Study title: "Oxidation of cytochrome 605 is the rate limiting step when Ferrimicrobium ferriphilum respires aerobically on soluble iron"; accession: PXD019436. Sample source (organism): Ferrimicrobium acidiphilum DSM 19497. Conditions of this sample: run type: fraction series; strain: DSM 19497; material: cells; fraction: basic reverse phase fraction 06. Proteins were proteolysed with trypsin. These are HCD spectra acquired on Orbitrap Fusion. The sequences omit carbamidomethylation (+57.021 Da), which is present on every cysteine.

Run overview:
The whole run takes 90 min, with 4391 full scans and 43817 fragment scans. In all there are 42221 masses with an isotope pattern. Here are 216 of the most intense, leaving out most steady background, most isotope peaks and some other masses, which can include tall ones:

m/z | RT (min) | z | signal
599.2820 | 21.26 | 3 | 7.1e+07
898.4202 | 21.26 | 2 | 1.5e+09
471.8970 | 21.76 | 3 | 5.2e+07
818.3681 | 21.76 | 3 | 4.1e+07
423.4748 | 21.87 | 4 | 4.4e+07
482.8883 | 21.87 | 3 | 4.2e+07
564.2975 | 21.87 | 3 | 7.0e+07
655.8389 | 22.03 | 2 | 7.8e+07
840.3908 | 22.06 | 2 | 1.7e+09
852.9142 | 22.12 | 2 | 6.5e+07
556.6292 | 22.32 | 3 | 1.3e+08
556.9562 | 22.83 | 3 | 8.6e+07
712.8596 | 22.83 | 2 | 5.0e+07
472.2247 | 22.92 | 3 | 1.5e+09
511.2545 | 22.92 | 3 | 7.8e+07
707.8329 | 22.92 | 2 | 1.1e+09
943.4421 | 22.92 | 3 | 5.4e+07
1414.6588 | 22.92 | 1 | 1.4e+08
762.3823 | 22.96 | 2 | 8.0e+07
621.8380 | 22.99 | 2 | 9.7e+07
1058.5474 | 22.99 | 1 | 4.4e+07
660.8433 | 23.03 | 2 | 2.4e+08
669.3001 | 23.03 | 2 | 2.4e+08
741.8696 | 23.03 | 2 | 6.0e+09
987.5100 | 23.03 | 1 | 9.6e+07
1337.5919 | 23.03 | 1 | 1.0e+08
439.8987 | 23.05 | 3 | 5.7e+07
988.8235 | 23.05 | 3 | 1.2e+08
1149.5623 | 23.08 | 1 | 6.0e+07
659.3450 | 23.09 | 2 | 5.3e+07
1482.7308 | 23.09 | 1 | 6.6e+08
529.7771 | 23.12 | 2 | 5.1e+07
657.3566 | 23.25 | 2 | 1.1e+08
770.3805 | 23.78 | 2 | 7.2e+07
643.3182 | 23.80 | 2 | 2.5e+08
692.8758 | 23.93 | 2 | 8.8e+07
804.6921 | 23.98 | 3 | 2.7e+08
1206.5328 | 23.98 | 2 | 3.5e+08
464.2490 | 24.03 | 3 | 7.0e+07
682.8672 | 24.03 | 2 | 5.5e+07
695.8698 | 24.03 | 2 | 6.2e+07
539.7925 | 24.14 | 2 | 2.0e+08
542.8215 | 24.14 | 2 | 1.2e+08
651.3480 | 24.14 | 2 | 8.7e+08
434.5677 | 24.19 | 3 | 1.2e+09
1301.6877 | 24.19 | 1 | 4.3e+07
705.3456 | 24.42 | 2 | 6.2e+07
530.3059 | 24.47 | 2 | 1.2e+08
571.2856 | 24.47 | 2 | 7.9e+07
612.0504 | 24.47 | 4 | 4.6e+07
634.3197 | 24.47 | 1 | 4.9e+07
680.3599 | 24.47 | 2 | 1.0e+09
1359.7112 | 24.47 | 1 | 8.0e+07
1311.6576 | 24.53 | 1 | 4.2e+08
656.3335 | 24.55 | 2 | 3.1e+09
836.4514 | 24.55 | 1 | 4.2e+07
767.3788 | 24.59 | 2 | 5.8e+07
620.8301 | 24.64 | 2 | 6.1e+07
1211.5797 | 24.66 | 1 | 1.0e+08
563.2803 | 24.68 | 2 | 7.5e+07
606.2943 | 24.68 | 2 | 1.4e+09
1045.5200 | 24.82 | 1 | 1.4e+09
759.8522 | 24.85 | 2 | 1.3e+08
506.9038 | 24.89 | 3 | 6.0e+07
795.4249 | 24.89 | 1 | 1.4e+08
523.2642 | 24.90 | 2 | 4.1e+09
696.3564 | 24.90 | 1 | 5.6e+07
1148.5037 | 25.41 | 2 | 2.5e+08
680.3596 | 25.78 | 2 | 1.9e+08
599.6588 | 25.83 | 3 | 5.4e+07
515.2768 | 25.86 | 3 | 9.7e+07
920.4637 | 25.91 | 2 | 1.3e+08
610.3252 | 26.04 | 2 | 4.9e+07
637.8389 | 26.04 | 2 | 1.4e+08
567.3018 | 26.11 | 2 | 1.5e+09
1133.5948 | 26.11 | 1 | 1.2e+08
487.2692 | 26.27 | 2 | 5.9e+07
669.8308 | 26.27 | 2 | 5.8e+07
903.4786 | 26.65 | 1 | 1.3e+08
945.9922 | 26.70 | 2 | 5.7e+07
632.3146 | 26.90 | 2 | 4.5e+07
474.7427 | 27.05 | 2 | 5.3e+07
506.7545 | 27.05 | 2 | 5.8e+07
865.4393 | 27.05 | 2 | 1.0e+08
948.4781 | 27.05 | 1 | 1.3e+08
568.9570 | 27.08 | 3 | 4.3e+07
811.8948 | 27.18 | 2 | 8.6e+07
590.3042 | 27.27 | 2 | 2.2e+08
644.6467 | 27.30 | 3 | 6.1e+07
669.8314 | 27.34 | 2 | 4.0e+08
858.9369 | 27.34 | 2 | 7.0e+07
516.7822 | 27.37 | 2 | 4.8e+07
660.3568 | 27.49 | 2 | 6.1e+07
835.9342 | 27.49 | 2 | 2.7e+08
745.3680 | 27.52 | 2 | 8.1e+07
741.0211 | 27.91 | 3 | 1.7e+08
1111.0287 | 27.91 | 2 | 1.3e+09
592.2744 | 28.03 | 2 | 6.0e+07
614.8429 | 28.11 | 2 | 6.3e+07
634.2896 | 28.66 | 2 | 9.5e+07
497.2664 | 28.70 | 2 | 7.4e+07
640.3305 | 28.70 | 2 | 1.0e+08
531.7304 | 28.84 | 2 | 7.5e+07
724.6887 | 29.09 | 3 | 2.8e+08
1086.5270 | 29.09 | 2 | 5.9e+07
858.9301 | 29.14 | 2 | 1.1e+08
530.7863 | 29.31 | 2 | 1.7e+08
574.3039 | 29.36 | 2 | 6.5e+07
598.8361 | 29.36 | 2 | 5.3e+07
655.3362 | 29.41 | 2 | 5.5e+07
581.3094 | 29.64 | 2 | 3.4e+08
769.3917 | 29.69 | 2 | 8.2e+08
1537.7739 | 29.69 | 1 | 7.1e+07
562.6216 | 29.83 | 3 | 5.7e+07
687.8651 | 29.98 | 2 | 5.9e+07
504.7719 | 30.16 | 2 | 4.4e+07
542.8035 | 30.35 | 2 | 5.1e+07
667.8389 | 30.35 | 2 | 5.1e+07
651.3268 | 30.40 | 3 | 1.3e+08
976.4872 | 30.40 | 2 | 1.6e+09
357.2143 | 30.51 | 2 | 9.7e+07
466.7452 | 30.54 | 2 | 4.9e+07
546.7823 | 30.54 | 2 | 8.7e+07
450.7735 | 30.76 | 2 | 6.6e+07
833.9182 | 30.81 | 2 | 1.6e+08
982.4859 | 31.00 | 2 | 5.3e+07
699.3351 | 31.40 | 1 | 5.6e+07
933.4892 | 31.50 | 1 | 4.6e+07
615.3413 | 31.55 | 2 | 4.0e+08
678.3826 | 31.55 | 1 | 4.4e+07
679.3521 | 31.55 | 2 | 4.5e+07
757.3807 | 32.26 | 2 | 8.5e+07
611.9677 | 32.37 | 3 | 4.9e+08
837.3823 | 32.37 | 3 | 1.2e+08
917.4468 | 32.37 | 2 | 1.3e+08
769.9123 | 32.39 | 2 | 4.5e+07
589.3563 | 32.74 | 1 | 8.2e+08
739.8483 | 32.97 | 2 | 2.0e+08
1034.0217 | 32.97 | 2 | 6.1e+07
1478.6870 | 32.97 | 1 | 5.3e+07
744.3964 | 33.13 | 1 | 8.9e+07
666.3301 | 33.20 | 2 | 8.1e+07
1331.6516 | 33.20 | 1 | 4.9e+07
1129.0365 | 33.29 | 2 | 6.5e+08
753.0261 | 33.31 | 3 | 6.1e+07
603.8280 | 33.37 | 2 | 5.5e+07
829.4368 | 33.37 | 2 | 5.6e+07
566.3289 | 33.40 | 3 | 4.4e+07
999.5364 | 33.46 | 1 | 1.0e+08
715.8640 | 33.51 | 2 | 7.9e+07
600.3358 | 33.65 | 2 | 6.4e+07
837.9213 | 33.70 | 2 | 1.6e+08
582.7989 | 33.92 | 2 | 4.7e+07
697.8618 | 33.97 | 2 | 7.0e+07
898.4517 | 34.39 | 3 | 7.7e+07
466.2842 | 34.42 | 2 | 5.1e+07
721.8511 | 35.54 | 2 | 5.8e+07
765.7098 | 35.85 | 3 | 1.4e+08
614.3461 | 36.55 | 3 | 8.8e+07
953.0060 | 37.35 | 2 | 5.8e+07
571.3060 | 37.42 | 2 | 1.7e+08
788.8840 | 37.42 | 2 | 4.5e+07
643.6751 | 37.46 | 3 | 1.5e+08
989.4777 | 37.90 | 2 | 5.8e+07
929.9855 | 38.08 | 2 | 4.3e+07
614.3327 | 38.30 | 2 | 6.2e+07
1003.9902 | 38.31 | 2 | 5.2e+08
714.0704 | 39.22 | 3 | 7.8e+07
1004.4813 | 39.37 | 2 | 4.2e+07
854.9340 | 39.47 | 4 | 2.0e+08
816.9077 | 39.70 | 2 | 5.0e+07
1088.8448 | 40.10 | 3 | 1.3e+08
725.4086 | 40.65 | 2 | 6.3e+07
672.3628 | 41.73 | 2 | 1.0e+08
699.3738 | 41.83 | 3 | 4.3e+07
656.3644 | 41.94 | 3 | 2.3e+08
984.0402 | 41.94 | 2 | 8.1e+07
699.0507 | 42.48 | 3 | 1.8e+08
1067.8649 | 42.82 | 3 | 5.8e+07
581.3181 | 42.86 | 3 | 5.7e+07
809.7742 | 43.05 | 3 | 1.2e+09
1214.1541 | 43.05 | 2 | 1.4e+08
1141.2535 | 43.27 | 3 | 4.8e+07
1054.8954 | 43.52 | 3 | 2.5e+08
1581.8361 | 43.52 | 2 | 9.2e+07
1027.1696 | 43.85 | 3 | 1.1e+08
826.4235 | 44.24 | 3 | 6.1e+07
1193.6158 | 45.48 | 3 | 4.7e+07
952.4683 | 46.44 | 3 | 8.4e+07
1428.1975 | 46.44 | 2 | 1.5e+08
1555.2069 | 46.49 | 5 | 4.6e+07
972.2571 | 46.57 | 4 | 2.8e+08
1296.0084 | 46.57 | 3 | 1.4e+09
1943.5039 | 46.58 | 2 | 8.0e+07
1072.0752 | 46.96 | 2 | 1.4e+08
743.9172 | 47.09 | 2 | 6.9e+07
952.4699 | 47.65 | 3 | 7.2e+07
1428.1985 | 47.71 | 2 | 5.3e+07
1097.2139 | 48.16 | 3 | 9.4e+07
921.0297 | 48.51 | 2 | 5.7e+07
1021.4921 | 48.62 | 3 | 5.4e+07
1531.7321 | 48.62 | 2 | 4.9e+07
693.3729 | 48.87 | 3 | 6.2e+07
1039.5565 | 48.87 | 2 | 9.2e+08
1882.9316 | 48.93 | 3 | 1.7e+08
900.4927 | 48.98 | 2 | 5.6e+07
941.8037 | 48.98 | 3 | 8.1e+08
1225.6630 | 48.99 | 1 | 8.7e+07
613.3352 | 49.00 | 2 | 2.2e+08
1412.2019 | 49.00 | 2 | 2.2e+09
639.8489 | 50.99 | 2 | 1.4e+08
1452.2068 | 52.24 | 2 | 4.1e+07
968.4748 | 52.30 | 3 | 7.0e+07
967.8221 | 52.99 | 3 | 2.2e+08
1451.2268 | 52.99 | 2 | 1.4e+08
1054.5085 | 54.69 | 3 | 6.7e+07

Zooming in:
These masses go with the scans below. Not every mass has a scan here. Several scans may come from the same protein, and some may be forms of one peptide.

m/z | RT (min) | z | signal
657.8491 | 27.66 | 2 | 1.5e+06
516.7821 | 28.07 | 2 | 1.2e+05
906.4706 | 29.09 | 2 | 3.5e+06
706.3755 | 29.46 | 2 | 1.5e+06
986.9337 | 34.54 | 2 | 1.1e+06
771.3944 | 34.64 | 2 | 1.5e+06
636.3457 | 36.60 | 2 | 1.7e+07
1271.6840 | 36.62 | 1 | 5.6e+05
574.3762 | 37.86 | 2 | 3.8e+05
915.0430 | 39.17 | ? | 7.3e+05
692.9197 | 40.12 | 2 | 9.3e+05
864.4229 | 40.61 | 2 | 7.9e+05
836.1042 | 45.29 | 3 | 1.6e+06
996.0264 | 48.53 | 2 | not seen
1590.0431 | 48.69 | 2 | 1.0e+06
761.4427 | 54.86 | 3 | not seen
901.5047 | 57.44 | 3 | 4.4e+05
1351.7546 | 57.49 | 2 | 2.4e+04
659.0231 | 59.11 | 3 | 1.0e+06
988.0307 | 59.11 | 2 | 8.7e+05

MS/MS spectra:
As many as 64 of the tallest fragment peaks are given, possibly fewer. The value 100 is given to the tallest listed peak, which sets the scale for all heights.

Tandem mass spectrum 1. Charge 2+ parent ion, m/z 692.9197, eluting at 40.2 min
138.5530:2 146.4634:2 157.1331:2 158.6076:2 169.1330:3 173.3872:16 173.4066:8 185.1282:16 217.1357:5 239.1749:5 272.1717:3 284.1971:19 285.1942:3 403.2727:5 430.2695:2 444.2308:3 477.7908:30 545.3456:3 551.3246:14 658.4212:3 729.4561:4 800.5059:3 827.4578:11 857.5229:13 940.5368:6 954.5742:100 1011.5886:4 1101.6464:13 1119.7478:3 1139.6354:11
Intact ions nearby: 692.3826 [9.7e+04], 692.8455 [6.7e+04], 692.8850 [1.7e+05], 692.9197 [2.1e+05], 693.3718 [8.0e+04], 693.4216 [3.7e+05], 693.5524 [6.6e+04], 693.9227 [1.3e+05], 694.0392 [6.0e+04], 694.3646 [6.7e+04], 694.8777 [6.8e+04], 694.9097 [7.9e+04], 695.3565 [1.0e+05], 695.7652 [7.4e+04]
Assignment: IAVFPGAALTVGIR
Certainty: 0.99
Matched peaks: 954.5742 y10 | 477.7908 y10 2+ | 284.1971 b3 | 185.1282 b2 | 551.3246 y11 2+ | 1101.6464 y11 | 857.5229 y9 | 729.4561 y7 | 800.5059 y8 | 658.4212 y6 | 545.3456 y5 | 157.1331 a2

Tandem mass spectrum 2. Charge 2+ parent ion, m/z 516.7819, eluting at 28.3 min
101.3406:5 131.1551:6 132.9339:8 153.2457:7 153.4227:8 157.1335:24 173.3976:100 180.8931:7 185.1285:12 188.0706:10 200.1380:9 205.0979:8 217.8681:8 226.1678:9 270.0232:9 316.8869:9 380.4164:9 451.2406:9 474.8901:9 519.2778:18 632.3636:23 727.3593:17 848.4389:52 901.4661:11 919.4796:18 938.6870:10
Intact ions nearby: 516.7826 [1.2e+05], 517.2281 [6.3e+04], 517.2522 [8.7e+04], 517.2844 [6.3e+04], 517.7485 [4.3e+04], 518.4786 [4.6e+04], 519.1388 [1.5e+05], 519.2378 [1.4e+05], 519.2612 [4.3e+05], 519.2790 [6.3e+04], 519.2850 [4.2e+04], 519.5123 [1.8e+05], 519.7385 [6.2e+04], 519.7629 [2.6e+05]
Assignment: LATDLGSLDK
Certainty: 0.90
Matched peaks: 848.4389 y8 | 157.1335 a2 | 632.3636 y6 | 519.2778 y5 | 919.4796 y9 | 185.1285 b2 | 901.4661 y9-H2O | 451.2406 y9-H2O 2+

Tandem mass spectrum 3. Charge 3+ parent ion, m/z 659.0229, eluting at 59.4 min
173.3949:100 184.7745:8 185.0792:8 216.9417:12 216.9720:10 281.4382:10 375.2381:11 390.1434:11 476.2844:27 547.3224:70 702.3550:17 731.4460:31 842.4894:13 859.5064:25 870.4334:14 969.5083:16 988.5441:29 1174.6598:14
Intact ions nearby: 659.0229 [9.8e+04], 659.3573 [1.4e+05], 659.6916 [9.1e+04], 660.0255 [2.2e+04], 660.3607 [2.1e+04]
Assignment: AALSDMIVSVEQAIATISR
Certainty: 0.90
Matched peaks: 547.3224 y5 | 731.4460 y7 | 988.5441 y9 | 476.2844 y4 | 859.5064 y8 | 702.3550 b7 | 969.5083 b10-H2O | 1174.6598 y11 | 842.4894 y8-NH3 | 375.2381 y3

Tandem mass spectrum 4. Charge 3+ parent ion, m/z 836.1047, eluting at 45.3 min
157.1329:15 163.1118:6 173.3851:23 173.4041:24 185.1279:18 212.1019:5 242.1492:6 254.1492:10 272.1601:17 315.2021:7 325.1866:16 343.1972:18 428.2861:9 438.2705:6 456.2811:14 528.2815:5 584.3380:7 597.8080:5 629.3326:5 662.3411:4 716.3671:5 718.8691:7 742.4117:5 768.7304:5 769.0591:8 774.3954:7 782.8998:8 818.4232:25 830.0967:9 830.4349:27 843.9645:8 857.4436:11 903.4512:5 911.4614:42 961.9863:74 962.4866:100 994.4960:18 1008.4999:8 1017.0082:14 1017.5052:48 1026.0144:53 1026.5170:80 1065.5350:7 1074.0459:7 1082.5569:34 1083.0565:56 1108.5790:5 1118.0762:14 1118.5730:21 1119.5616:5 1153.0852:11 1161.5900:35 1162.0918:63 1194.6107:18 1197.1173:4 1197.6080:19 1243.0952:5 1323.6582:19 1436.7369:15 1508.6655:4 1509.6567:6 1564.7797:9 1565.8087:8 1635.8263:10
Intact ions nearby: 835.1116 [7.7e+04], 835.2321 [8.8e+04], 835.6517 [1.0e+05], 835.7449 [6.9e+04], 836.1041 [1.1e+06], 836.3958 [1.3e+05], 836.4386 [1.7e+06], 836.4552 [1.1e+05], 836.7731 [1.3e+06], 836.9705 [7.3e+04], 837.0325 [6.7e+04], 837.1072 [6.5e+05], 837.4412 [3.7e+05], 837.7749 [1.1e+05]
Assignment: LASALQTWAQLESLHDLTYFAK
Certainty: 0.99
Matched peaks: 962.4866 y16 2+ iso1 | 1026.5170 y17 2+ iso1 | 961.9863 y16 2+ | 1162.0918 y20 2+ iso1 | 1083.0565 y18 2+ iso1 | 1026.0144 y17 2+ | 1017.5052 y17-NH3 2+ | 911.4614 y15 2+ | 1161.5900 y20 2+ | 1082.5569 y18 2+ | 830.4349 precursor-NH3 3+ | 818.4232 y14 2+ | 1118.5730 y19 2+ iso1 | 1323.6582 y11 | 185.1279 b2 | 1194.6107 y10 | 343.1972 b4 | 994.4960 y8 | 272.1601 b3 | 325.1866 b4-H2O | 157.1329 a2 | 1436.7369 y12 | 456.2811 b5 | 1017.0082 y17-H2O 2+ | 1118.0762 y19 2+ | 1153.0852 y20-NH3 2+ | 857.4436 y7 | 1635.8263 y14 | 254.1492 b3-H2O | 428.2861 a5 | 1564.7797 y13 | 830.0967 precursor-H2O 3+ | 782.8998 y13 2+ | 315.2021 a4 | 584.3380 b6 | 1074.0459 y18-NH3 2+ | 774.3954 y13-NH3 2+ | 718.8691 y12 2+ | 438.2705 b5-H2O | 242.1492 internal LQ | 742.4117 y6 | 597.8080 y10 2+ | 629.3326 y5 | 528.2815 y4 | 1197.1173 y21 2+

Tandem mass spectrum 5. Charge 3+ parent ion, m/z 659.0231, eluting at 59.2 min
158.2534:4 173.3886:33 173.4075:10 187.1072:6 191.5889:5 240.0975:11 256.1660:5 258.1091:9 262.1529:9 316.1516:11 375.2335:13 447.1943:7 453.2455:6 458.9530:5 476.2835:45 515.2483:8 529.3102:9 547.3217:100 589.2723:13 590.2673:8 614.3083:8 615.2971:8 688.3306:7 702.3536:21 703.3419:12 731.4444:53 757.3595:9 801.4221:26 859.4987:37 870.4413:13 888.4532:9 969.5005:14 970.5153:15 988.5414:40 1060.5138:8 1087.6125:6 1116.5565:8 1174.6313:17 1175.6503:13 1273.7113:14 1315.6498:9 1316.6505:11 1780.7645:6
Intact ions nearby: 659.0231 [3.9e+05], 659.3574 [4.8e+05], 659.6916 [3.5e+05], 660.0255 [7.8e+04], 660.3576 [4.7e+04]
The same precursor as scan 3 and at about the same time. Recurring here: that scan's b7, y3, y4, y5, y7, y8 and y9.
Assignment: AALSDMIVSVEQAIATISR
Certainty: 0.99
Matched peaks: 547.3217 y5 | 731.4444 y7 | 476.2835 y4 | 988.5414 y9 | 859.4987 y8 | 801.4221 b8 | 702.3536 b7 | 1174.6313 y11 | 970.5153 y9-H2O | 969.5005 b10-H2O | 1273.7113 y12 | 375.2335 y3 | 870.4413 b9-H2O | 589.2723 b6 | 240.0975 internal EQ-H2O | 1316.6505 b13 iso1 | 316.1516 internal LSD | 1315.6498 b13 | 262.1529 y2 | 888.4532 b9 | 529.3102 y5-H2O | 258.1091 internal EQ | 1116.5565 b11 | 447.1943 internal LSDM | 1087.6125 y10 | 187.1072 internal VS | 256.1660 b3

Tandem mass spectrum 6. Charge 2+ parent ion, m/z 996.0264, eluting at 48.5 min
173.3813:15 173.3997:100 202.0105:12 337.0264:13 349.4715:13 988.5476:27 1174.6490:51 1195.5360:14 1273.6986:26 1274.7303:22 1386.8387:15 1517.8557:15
Against scan 5, this peptide measures about 15.99 Da heavier. The peaks in common include scan 5's y9, y11 and y12.
Assignment: AALSDM[+15.9949]IVSVEQAIATISR
Certainty: 0.60
Matched peaks: 1174.6490 y11 | 988.5476 y9 | 1273.6986 y12

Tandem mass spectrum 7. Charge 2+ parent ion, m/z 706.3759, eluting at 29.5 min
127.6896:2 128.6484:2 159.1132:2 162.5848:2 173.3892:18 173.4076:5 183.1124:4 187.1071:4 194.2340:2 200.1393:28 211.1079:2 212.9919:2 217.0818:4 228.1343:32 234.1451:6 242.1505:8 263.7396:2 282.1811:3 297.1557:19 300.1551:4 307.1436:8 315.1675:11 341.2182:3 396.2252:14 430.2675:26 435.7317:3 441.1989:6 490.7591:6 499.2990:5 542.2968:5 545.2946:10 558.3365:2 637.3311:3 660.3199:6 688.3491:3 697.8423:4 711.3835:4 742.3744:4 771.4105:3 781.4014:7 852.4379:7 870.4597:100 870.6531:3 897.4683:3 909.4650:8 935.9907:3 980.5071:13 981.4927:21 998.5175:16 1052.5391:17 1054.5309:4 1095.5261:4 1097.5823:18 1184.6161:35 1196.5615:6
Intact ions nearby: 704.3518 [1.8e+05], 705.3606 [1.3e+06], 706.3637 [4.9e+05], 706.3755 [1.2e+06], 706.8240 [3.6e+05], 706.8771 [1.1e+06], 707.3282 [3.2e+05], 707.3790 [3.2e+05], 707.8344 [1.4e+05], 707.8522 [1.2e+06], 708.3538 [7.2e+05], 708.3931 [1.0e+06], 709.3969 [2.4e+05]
Assignment: NLSVQPLDDPVSK
Certainty: 0.99
Matched peaks: 870.4597 y8 | 1184.6161 y11 | 228.1343 b2 | 200.1393 a2 | 430.2675 y4 | 981.4927 y9-NH3 | 297.1557 b3-H2O | 1097.5823 y10 | 998.5175 y9 | 396.2252 b4-H2O | 980.5071 y9-H2O | 315.1675 b3 | 545.2946 y5 | 852.4379 y8-H2O | 441.1989 internal PLDD | 490.7591 y9-H2O 2+ | 234.1451 y2 | 660.3199 y6 | 542.2968 b5 | 187.1071 internal SV | 435.7317 y8 2+ | 211.1079 b2-NH3 | 159.1132 internal SV-CO

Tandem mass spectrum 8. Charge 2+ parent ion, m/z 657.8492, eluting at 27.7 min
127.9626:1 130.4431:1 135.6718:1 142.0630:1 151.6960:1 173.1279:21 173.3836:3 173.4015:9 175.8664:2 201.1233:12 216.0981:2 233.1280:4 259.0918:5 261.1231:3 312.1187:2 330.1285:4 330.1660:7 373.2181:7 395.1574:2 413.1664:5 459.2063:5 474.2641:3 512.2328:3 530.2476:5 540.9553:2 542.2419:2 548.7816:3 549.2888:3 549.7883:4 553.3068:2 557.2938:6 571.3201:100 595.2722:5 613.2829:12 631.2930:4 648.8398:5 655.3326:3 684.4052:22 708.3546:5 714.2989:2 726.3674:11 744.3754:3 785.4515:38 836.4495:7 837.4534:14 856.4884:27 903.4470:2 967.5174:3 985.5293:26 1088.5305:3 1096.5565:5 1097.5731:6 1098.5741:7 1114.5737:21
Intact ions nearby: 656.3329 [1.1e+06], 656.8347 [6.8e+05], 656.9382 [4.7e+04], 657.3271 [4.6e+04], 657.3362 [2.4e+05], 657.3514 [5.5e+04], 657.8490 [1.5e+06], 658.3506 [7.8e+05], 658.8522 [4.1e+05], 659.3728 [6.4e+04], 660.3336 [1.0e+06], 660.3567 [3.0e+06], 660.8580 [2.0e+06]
Assignment: SLEQ[+0.9840]ATLPTPTR
Certainty: 0.99
Matched peaks: 571.3201 y5 | 785.4515 y7 | 856.4884 y8 | 985.5293 y9 | 684.4052 y6 | 173.1279 a2 | 1114.5737 y10 | 201.1233 b2 | 613.2829 b6-H2O | 726.3674 b7-H2O | 330.1660 b3 | 373.2181 y3 | 530.2476 b5 | 459.2063 b4 | 648.8398 precursor-H2O 2+ | 259.0918 internal EQ[+0.9840] | 1096.5565 y10-H2O | 330.1285 internal EQ[+0.9840]A | 631.2930 b6 | 474.2641 y4 | 548.7816 y10-H2O 2+ | 744.3754 b7 | 967.5174 y9-H2O | 512.2328 b5-H2O | 553.3068 y5-H2O | 312.1187 internal EQ[+0.9840]A-H2O

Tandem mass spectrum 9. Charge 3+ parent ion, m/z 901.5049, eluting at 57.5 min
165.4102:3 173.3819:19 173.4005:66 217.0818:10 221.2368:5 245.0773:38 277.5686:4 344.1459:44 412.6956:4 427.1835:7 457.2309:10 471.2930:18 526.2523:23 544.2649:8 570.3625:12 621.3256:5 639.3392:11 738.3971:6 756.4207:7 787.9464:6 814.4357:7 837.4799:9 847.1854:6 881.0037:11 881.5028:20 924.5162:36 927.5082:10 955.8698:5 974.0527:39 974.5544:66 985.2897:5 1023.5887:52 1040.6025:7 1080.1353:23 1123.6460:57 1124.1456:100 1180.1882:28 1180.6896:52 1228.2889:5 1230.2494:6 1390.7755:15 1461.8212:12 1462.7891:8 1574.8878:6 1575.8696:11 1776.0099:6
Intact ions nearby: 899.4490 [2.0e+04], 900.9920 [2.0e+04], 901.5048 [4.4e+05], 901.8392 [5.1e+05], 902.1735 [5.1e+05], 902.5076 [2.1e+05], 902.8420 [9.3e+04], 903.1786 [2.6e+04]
Assignment: DEVISLVVSSVIAGGHVLLEDVPGVAK
Certainty: 0.99
Matched peaks: 1124.1456 y23 2+ iso1 | 974.5544 y20 2+ iso1 | 1123.6460 y23 2+ | 1180.6896 y24 2+ iso1 | 1023.5887 y21 2+ | 344.1459 b3 | 974.0527 y20 2+ | 245.0773 b2 | 924.5162 y19 2+ | 1180.1882 y24 2+ | 1080.1353 y22 2+ | 526.2523 b5-H2O | 881.5028 y18 2+ iso1 | 471.2930 y5 | 1390.7755 y14 | 570.3625 y6 | 1461.8212 y15 | 881.0037 y18 2+ | 639.3392 b6-H2O | 457.2309 b4 | 217.0818 a2 | 927.5082 y9 | 837.4799 y17 2+ | 544.2649 b5 | 1040.6025 y10 | 814.4357 y8 | 756.4207 b7 | 787.9464 y16 2+ | 1574.8878 y16 | 1776.0099 b18 | 738.3971 b7-H2O

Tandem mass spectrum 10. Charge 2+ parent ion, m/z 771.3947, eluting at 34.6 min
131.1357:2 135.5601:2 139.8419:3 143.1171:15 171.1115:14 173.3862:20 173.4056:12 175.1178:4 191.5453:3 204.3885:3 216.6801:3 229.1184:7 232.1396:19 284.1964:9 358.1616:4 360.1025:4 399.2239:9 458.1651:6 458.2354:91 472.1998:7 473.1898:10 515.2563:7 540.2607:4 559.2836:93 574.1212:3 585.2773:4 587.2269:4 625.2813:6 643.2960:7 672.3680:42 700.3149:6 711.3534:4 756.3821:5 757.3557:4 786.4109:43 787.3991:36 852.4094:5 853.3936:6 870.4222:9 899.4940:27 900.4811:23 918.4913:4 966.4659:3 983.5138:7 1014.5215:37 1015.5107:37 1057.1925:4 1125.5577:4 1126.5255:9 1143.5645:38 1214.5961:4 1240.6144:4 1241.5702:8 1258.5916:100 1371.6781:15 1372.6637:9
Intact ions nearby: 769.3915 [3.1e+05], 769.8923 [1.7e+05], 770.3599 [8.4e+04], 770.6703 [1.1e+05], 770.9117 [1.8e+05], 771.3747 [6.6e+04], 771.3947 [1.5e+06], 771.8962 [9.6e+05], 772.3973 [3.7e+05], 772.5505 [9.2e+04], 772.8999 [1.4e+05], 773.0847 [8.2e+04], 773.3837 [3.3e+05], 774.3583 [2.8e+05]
Assignment: GLIDQ[+0.9840]DLNITPEGR
Certainty: 0.95
Matched peaks: 1258.5916 y11 | 559.2836 y5 | 458.2354 y4 | 786.4109 y7 | 672.3680 y6 | 1143.5645 y10 | 1014.5215 y9 | 899.4940 y8 | 232.1396 y2 | 143.1171 a2 | 1371.6781 y12 | 171.1115 b2 | 473.1898 internal IDQ[+0.9840]D | 870.4222 b8 | 284.1964 b3 | 399.2239 b4 | 1241.5702 y11-NH3 | 983.5138 b9 | 229.1184 internal ID | 643.2960 b6 | 625.2813 b6-H2O | 853.3936 b8-NH3 | 852.4094 b8-H2O | 756.3821 b7 | 360.1025 internal DQ[+0.9840]D | 1125.5577 y10-H2O | 358.1616 internal IDQ[+0.9840] | 175.1178 y1

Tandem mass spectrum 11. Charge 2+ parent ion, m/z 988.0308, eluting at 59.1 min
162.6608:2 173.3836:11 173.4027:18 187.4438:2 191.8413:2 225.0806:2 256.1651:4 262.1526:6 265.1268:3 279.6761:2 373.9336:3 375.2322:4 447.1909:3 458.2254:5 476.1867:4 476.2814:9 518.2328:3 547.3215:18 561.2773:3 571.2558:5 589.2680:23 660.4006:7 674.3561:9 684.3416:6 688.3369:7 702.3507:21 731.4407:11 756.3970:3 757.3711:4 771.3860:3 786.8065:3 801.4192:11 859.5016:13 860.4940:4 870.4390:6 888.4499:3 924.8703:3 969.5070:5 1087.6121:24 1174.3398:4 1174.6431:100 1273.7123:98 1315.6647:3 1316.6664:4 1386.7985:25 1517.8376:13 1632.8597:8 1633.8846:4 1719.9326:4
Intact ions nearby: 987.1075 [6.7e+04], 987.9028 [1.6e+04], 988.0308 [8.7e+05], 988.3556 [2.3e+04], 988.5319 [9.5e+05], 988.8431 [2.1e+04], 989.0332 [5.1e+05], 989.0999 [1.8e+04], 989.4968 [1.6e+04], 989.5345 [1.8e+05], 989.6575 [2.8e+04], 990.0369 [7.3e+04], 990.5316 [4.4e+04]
The same neutral mass as scan 3, at another charge and at about the same time. The peaks in common include scan 3's b7, y3, y4, y5, y7, y8 and y11.
Assignment: AALSDMIVSVEQAIATISR
Certainty: 0.99
Matched peaks: 1174.6431 y11 | 1273.7123 y12 | 1386.7985 y13 | 1087.6121 y10 | 589.2680 b6 | 702.3507 b7 | 547.3215 y5 | 859.5016 y8 | 1517.8376 y14 | 731.4407 y7 | 801.4192 b8 | 476.2814 y4 | 674.3561 a7 | 1632.8597 y15 | 660.4006 y6 | 262.1526 y2 | 870.4390 b9-H2O | 684.3416 b7-H2O | 969.5070 b10-H2O | 571.2558 b6-H2O | 458.2254 b5 | 256.1651 b3 | 375.2322 y3 | 1316.6664 b13 iso1 | 447.1909 internal LSDM | 1315.6647 b13 | 888.4499 b9

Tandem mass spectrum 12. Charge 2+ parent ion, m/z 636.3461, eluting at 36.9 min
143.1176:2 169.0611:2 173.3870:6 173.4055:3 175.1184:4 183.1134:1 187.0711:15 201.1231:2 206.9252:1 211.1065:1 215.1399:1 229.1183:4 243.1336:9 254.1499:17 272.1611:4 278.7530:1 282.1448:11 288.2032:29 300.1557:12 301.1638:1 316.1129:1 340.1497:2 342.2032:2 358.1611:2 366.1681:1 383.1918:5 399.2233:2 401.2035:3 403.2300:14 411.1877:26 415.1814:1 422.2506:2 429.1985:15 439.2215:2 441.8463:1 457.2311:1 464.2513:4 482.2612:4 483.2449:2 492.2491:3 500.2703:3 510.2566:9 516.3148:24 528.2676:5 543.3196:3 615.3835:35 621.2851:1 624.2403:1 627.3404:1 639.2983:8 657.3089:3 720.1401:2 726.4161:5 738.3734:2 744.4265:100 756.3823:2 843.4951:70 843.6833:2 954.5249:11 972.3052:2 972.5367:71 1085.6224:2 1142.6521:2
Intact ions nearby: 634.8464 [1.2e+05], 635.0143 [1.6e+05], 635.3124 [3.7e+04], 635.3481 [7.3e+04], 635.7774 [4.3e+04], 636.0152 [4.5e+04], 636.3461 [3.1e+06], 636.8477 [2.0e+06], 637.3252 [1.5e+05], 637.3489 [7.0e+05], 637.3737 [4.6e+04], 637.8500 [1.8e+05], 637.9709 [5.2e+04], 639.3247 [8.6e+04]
Assignment: EGIEVEVIDLR
Certainty: 0.99
Matched peaks: 744.4265 y6 | 972.5367 y8 | 843.4951 y7 | 615.3835 y5 | 288.2032 y2 | 411.1877 b4-H2O | 516.3148 y4 | 187.0711 b2 | 429.1985 b4 | 403.2300 y3 | 300.1557 b3 | 282.1448 b3-H2O | 954.5249 y8-H2O | 510.2566 b5-H2O | 243.1336 internal IE | 639.2983 b6-H2O | 726.4161 y6-H2O | 528.2676 b5 | 229.1183 internal EV | 272.1611 a3 | 175.1184 y1 | 500.2703 a5 | 657.3089 b6 | 543.3196 y9 2+ | 401.2035 a4 | 169.0611 b2-H2O | 1142.6521 y10 | 358.1611 internal EVE | 756.3823 b7 | 1085.6224 y9 | 422.2506 y7 2+ | 342.2032 internal IEV | 399.2233 internal GIEV | 738.3734 b7-H2O | 201.1231 internal EV-CO | 340.1497 internal EVE-H2O | 215.1399 internal IE-CO | 457.2311 internal EVEV | 211.1065 internal EV-H2O | 627.3404 precursor-H2O 2+

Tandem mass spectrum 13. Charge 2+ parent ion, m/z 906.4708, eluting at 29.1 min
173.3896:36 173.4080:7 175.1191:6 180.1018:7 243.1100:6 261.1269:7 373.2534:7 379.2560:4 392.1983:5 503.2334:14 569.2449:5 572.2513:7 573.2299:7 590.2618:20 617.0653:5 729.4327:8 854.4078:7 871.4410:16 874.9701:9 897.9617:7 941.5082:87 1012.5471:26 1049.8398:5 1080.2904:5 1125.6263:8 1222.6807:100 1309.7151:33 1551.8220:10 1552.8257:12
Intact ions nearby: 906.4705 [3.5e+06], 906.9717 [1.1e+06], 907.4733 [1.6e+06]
Assignment: IM[+15.9949]NQSPLAPDQEVVVR
Certainty: 0.99
Matched peaks: 1222.6807 y11 | 941.5082 y8 | 1309.7151 y12 | 1012.5471 y9 | 590.2618 b5 | 871.4410 b8 | 503.2334 b4 | 1552.8257 y14 iso1 | 1551.8220 y14 | 729.4327 y6 | 1125.6263 y10 | 261.1269 b2 | 572.2513 b5-H2O | 854.4078 b8-NH3 | 573.2299 b5-NH3 | 897.9617 precursor-NH3 2+ | 373.2534 y3 | 243.1100 internal NQ | 175.1191 y1

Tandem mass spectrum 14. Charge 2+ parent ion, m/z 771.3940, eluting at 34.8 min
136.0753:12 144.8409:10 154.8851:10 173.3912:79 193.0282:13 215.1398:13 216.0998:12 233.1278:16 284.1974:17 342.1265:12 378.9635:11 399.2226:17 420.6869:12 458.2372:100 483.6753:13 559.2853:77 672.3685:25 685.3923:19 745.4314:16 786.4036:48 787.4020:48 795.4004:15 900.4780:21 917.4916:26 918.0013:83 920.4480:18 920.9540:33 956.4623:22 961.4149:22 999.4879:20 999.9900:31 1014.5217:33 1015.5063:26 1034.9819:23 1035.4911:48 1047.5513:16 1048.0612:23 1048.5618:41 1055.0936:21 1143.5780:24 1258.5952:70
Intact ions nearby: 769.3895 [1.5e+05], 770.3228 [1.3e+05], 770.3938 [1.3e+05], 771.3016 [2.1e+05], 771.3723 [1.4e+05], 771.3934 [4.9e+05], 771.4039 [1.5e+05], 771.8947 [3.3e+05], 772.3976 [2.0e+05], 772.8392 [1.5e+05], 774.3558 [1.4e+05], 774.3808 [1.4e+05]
The same precursor as scan 10 and at about the same time. A modification may sit on another residue here, which would move the fragments between the two sites. The peaks in common include that scan's b3, b4, y4, y5, y6 and y11.
Assignment: GLIDQDLN[+0.9840]ITPEGR
Certainty: 0.95
Matched peaks: 458.2372 y4 | 559.2853 y5 | 1258.5952 y11 | 787.4020 y7 | 1015.5063 y9 | 672.3685 y6 | 900.4780 y8 | 399.2226 b4 | 284.1974 b3

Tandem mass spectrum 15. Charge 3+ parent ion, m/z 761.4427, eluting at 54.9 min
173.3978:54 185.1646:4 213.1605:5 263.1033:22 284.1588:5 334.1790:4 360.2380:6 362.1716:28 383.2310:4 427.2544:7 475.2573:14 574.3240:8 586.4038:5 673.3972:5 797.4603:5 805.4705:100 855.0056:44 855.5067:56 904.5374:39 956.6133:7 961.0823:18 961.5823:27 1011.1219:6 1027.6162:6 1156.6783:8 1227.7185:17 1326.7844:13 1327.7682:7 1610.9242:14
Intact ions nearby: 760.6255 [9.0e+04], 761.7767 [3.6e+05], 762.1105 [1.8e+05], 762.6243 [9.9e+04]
Assignment: FDVLVVPSVVAEAEQIILGKR
Certainty: 0.99
Matched peaks: 805.4705 y15 2+ | 855.5067 y16 2+ iso1 | 855.0056 y16 2+ | 904.5374 y17 2+ | 362.1716 b3 | 961.5823 y18 2+ iso1 | 263.1033 b2 | 961.0823 y18 2+ | 1227.7185 y11 | 475.2573 b4 | 1326.7844 y12 | 1156.6783 y10 | 574.3240 b5 | 427.2544 internal DVLV | 1027.6162 y9 | 360.2380 y3 | 586.4038 y5 | 213.1605 internal VL | 673.3972 b6 | 383.2310 internal VVPS | 334.1790 a3 | 185.1646 internal VL-CO

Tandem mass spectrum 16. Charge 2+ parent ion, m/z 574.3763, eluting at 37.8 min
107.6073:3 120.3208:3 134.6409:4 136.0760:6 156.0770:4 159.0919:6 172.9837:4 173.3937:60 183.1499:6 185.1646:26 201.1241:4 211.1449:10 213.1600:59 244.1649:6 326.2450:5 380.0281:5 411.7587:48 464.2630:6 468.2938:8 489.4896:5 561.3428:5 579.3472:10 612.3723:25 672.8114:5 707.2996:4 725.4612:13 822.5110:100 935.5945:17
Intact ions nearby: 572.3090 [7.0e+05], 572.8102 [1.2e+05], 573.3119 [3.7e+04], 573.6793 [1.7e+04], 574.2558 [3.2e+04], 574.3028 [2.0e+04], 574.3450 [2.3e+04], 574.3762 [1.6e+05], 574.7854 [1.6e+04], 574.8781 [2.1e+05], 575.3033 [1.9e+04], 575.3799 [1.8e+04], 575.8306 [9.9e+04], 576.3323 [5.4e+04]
Assignment: VLLPIGPLTPK
Certainty: 0.99
Matched peaks: 822.5110 y8 | 213.1600 b2 | 411.7587 y8 2+ | 185.1646 a2 | 612.3723 y6 | 935.5945 y9 | 725.4612 y7 | 211.1449 internal LP | 579.3472 internal PIGPLT | 183.1499 internal LP-CO | 244.1649 y2 | 326.2450 b3

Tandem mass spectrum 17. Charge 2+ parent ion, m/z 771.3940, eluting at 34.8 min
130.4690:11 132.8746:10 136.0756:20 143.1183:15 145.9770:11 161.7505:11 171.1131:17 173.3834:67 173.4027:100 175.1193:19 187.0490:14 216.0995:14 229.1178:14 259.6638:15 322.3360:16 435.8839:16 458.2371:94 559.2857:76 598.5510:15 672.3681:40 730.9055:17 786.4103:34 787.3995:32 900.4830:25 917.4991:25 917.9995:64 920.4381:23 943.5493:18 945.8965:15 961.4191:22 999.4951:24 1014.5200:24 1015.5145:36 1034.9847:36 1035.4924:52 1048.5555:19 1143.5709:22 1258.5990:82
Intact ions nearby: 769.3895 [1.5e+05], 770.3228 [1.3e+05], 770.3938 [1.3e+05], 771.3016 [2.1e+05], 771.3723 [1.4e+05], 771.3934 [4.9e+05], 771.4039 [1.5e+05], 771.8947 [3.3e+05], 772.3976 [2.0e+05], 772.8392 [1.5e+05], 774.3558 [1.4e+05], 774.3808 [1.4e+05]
The same precursor as scan 14 and at about the same time. Shared peaks include scan 14's y4, y5, y6, y7, y8, y9 and y11.
Assignment: GLIDQDLN[+0.9840]ITPEGR
Certainty: 0.98
Matched peaks: 458.2371 y4 | 1258.5990 y11 | 559.2857 y5 | 672.3681 y6 | 1015.5145 y9 | 787.3995 y7 | 900.4830 y8 | 1143.5709 y10 | 175.1193 y1 | 171.1131 b2 | 143.1183 a2

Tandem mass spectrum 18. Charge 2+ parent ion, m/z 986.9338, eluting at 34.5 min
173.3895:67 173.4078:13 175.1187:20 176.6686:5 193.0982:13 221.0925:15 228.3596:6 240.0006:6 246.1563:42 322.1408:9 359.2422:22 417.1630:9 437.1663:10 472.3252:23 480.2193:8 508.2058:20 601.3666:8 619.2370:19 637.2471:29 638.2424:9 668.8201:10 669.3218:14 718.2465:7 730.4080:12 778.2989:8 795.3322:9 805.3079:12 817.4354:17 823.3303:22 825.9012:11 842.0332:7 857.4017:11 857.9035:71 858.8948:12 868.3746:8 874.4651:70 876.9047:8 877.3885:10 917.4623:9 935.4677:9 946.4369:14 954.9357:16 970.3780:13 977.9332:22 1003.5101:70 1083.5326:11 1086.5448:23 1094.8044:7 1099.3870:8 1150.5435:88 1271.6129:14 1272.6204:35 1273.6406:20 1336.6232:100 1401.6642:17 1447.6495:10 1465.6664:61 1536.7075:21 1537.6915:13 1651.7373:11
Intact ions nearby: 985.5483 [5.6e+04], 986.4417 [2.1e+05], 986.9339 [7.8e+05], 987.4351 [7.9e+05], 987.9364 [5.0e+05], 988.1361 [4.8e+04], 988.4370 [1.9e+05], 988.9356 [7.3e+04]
Assignment: GYTDAEWM[+15.9949]EGSEELIAR
Certainty: 0.99
Matched peaks: 1336.6232 y11 | 1150.5435 y10 | 874.4651 y8 | 1003.5101 y9 | 1465.6664 y12 | 246.1563 y2 | 1272.6204 y11-CH4SO | 637.2471 b6 | 1086.5448 y10-CH4SO | 472.3252 y4 | 977.9332 precursor-H2O 2+ | 359.2422 y3 | 823.3303 b7 | 1536.7075 y13 | 508.2058 b5 | 175.1187 y1 | 619.2370 b6-H2O | 1401.6642 y12-CH4SO | 817.4354 y7 | 954.9357 precursor-CH4SO 2+ | 221.0925 b2 | 669.3218 y11 2+ iso1 | 193.0982 a2 | 970.3780 b8 | 805.3079 b7-H2O | 730.4080 y6 | 1651.7373 y14 | 437.1663 b4 | 668.8201 y11 2+ | 1447.6495 y12-H2O | 795.3322 a7 | 417.1630 internal TDAE | 322.1408 b3 | 601.3666 y5 | 868.3746 y15-NH3 2+ | 876.9047 y15 2+

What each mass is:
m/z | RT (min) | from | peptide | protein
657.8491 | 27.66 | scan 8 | SLEQ[+0.9840]ATLPTPTR | acoB
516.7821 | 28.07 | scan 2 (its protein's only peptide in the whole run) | LATDLGSLDK | Putative endoribonuclease L-PSP (A0A0D8FUH2) (rests on one peptide)
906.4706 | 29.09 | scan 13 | IM[+15.9949]NQSPLAPDQEVVVR | Uncharacterized protein (A0A0D8FRH0)
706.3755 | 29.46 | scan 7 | NLSVQPLDDPVSK | Uncharacterized protein (A0A0D8FRH0)
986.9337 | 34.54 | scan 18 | GYTDAEWM[+15.9949]EGSEELIAR | Uncharacterized protein (A0A0D8FRH0)
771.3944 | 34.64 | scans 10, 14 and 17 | GLIDQDLN[+0.9840]ITPEGR | Uncharacterized protein (A0A0D8FRH0)
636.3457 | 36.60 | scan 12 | EGIEVEVIDLR | acoB
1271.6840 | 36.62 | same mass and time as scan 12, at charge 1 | EGIEVEVIDLR | acoB
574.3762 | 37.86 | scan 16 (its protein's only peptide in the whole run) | VLLPIGPLTPK | satP (rests on one peptide)
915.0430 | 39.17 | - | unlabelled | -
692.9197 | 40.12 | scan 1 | IAVFPGAALTVGIR | purH
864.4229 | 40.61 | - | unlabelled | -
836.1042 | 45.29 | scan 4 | LASALQTWAQLESLHDLTYFAK | Uncharacterized protein (A0A0D8FRH0)
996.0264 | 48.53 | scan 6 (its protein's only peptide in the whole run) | AALSDM[+15.9949]IVSVEQAIATISR (uncertain) | Ureidoglycolate lyase (A0A0D8FT94), if the peptide is right (rests on one peptide)
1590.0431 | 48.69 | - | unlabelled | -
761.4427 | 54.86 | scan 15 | FDVLVVPSVVAEAEQIILGKR | purH
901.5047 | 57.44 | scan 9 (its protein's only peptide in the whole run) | DEVISLVVSSVIAGGHVLLEDVPGVAK | ATPase family associated with various cellular activities (AAA) (A0A0D8FXS8) (rests on one peptide)
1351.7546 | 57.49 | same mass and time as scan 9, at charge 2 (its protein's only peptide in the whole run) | DEVISLVVSSVIAGGHVLLEDVPGVAK | ATPase family associated with various cellular activities (AAA) (A0A0D8FXS8) (rests on one peptide)
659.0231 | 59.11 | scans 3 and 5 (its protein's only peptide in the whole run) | AALSDMIVSVEQAIATISR | Ureidoglycolate lyase (A0A0D8FT94) (rests on one peptide)
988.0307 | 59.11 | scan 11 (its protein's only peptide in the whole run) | AALSDMIVSVEQAIATISR | Ureidoglycolate lyase (A0A0D8FT94) (rests on one peptide)

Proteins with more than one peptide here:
- Scans 1 and 15: 2 peptides of Bifunctional purine biosynthesis protein PurH (purH, A0A0D8FSY9). These scans cover residues 312-332 and 337-350 of its 495 residues.
- Scans 4, 7, 10, 13, 14, 17 and 18: 5 peptides of Uncharacterized protein (FEAC_23570, A0A0D8FRH0). These scans cover residues 7-28, 105-120, 143-155 and 205-235 of its 294 residues.
- Scans 8 and 12: 2 peptides of Acetoin:2,6-dichlorophenolindophenol oxidoreductase subunit beta (acoB, A0A0D8FYN8). These scans cover residues 247-257 and 324-335 of its 345 residues.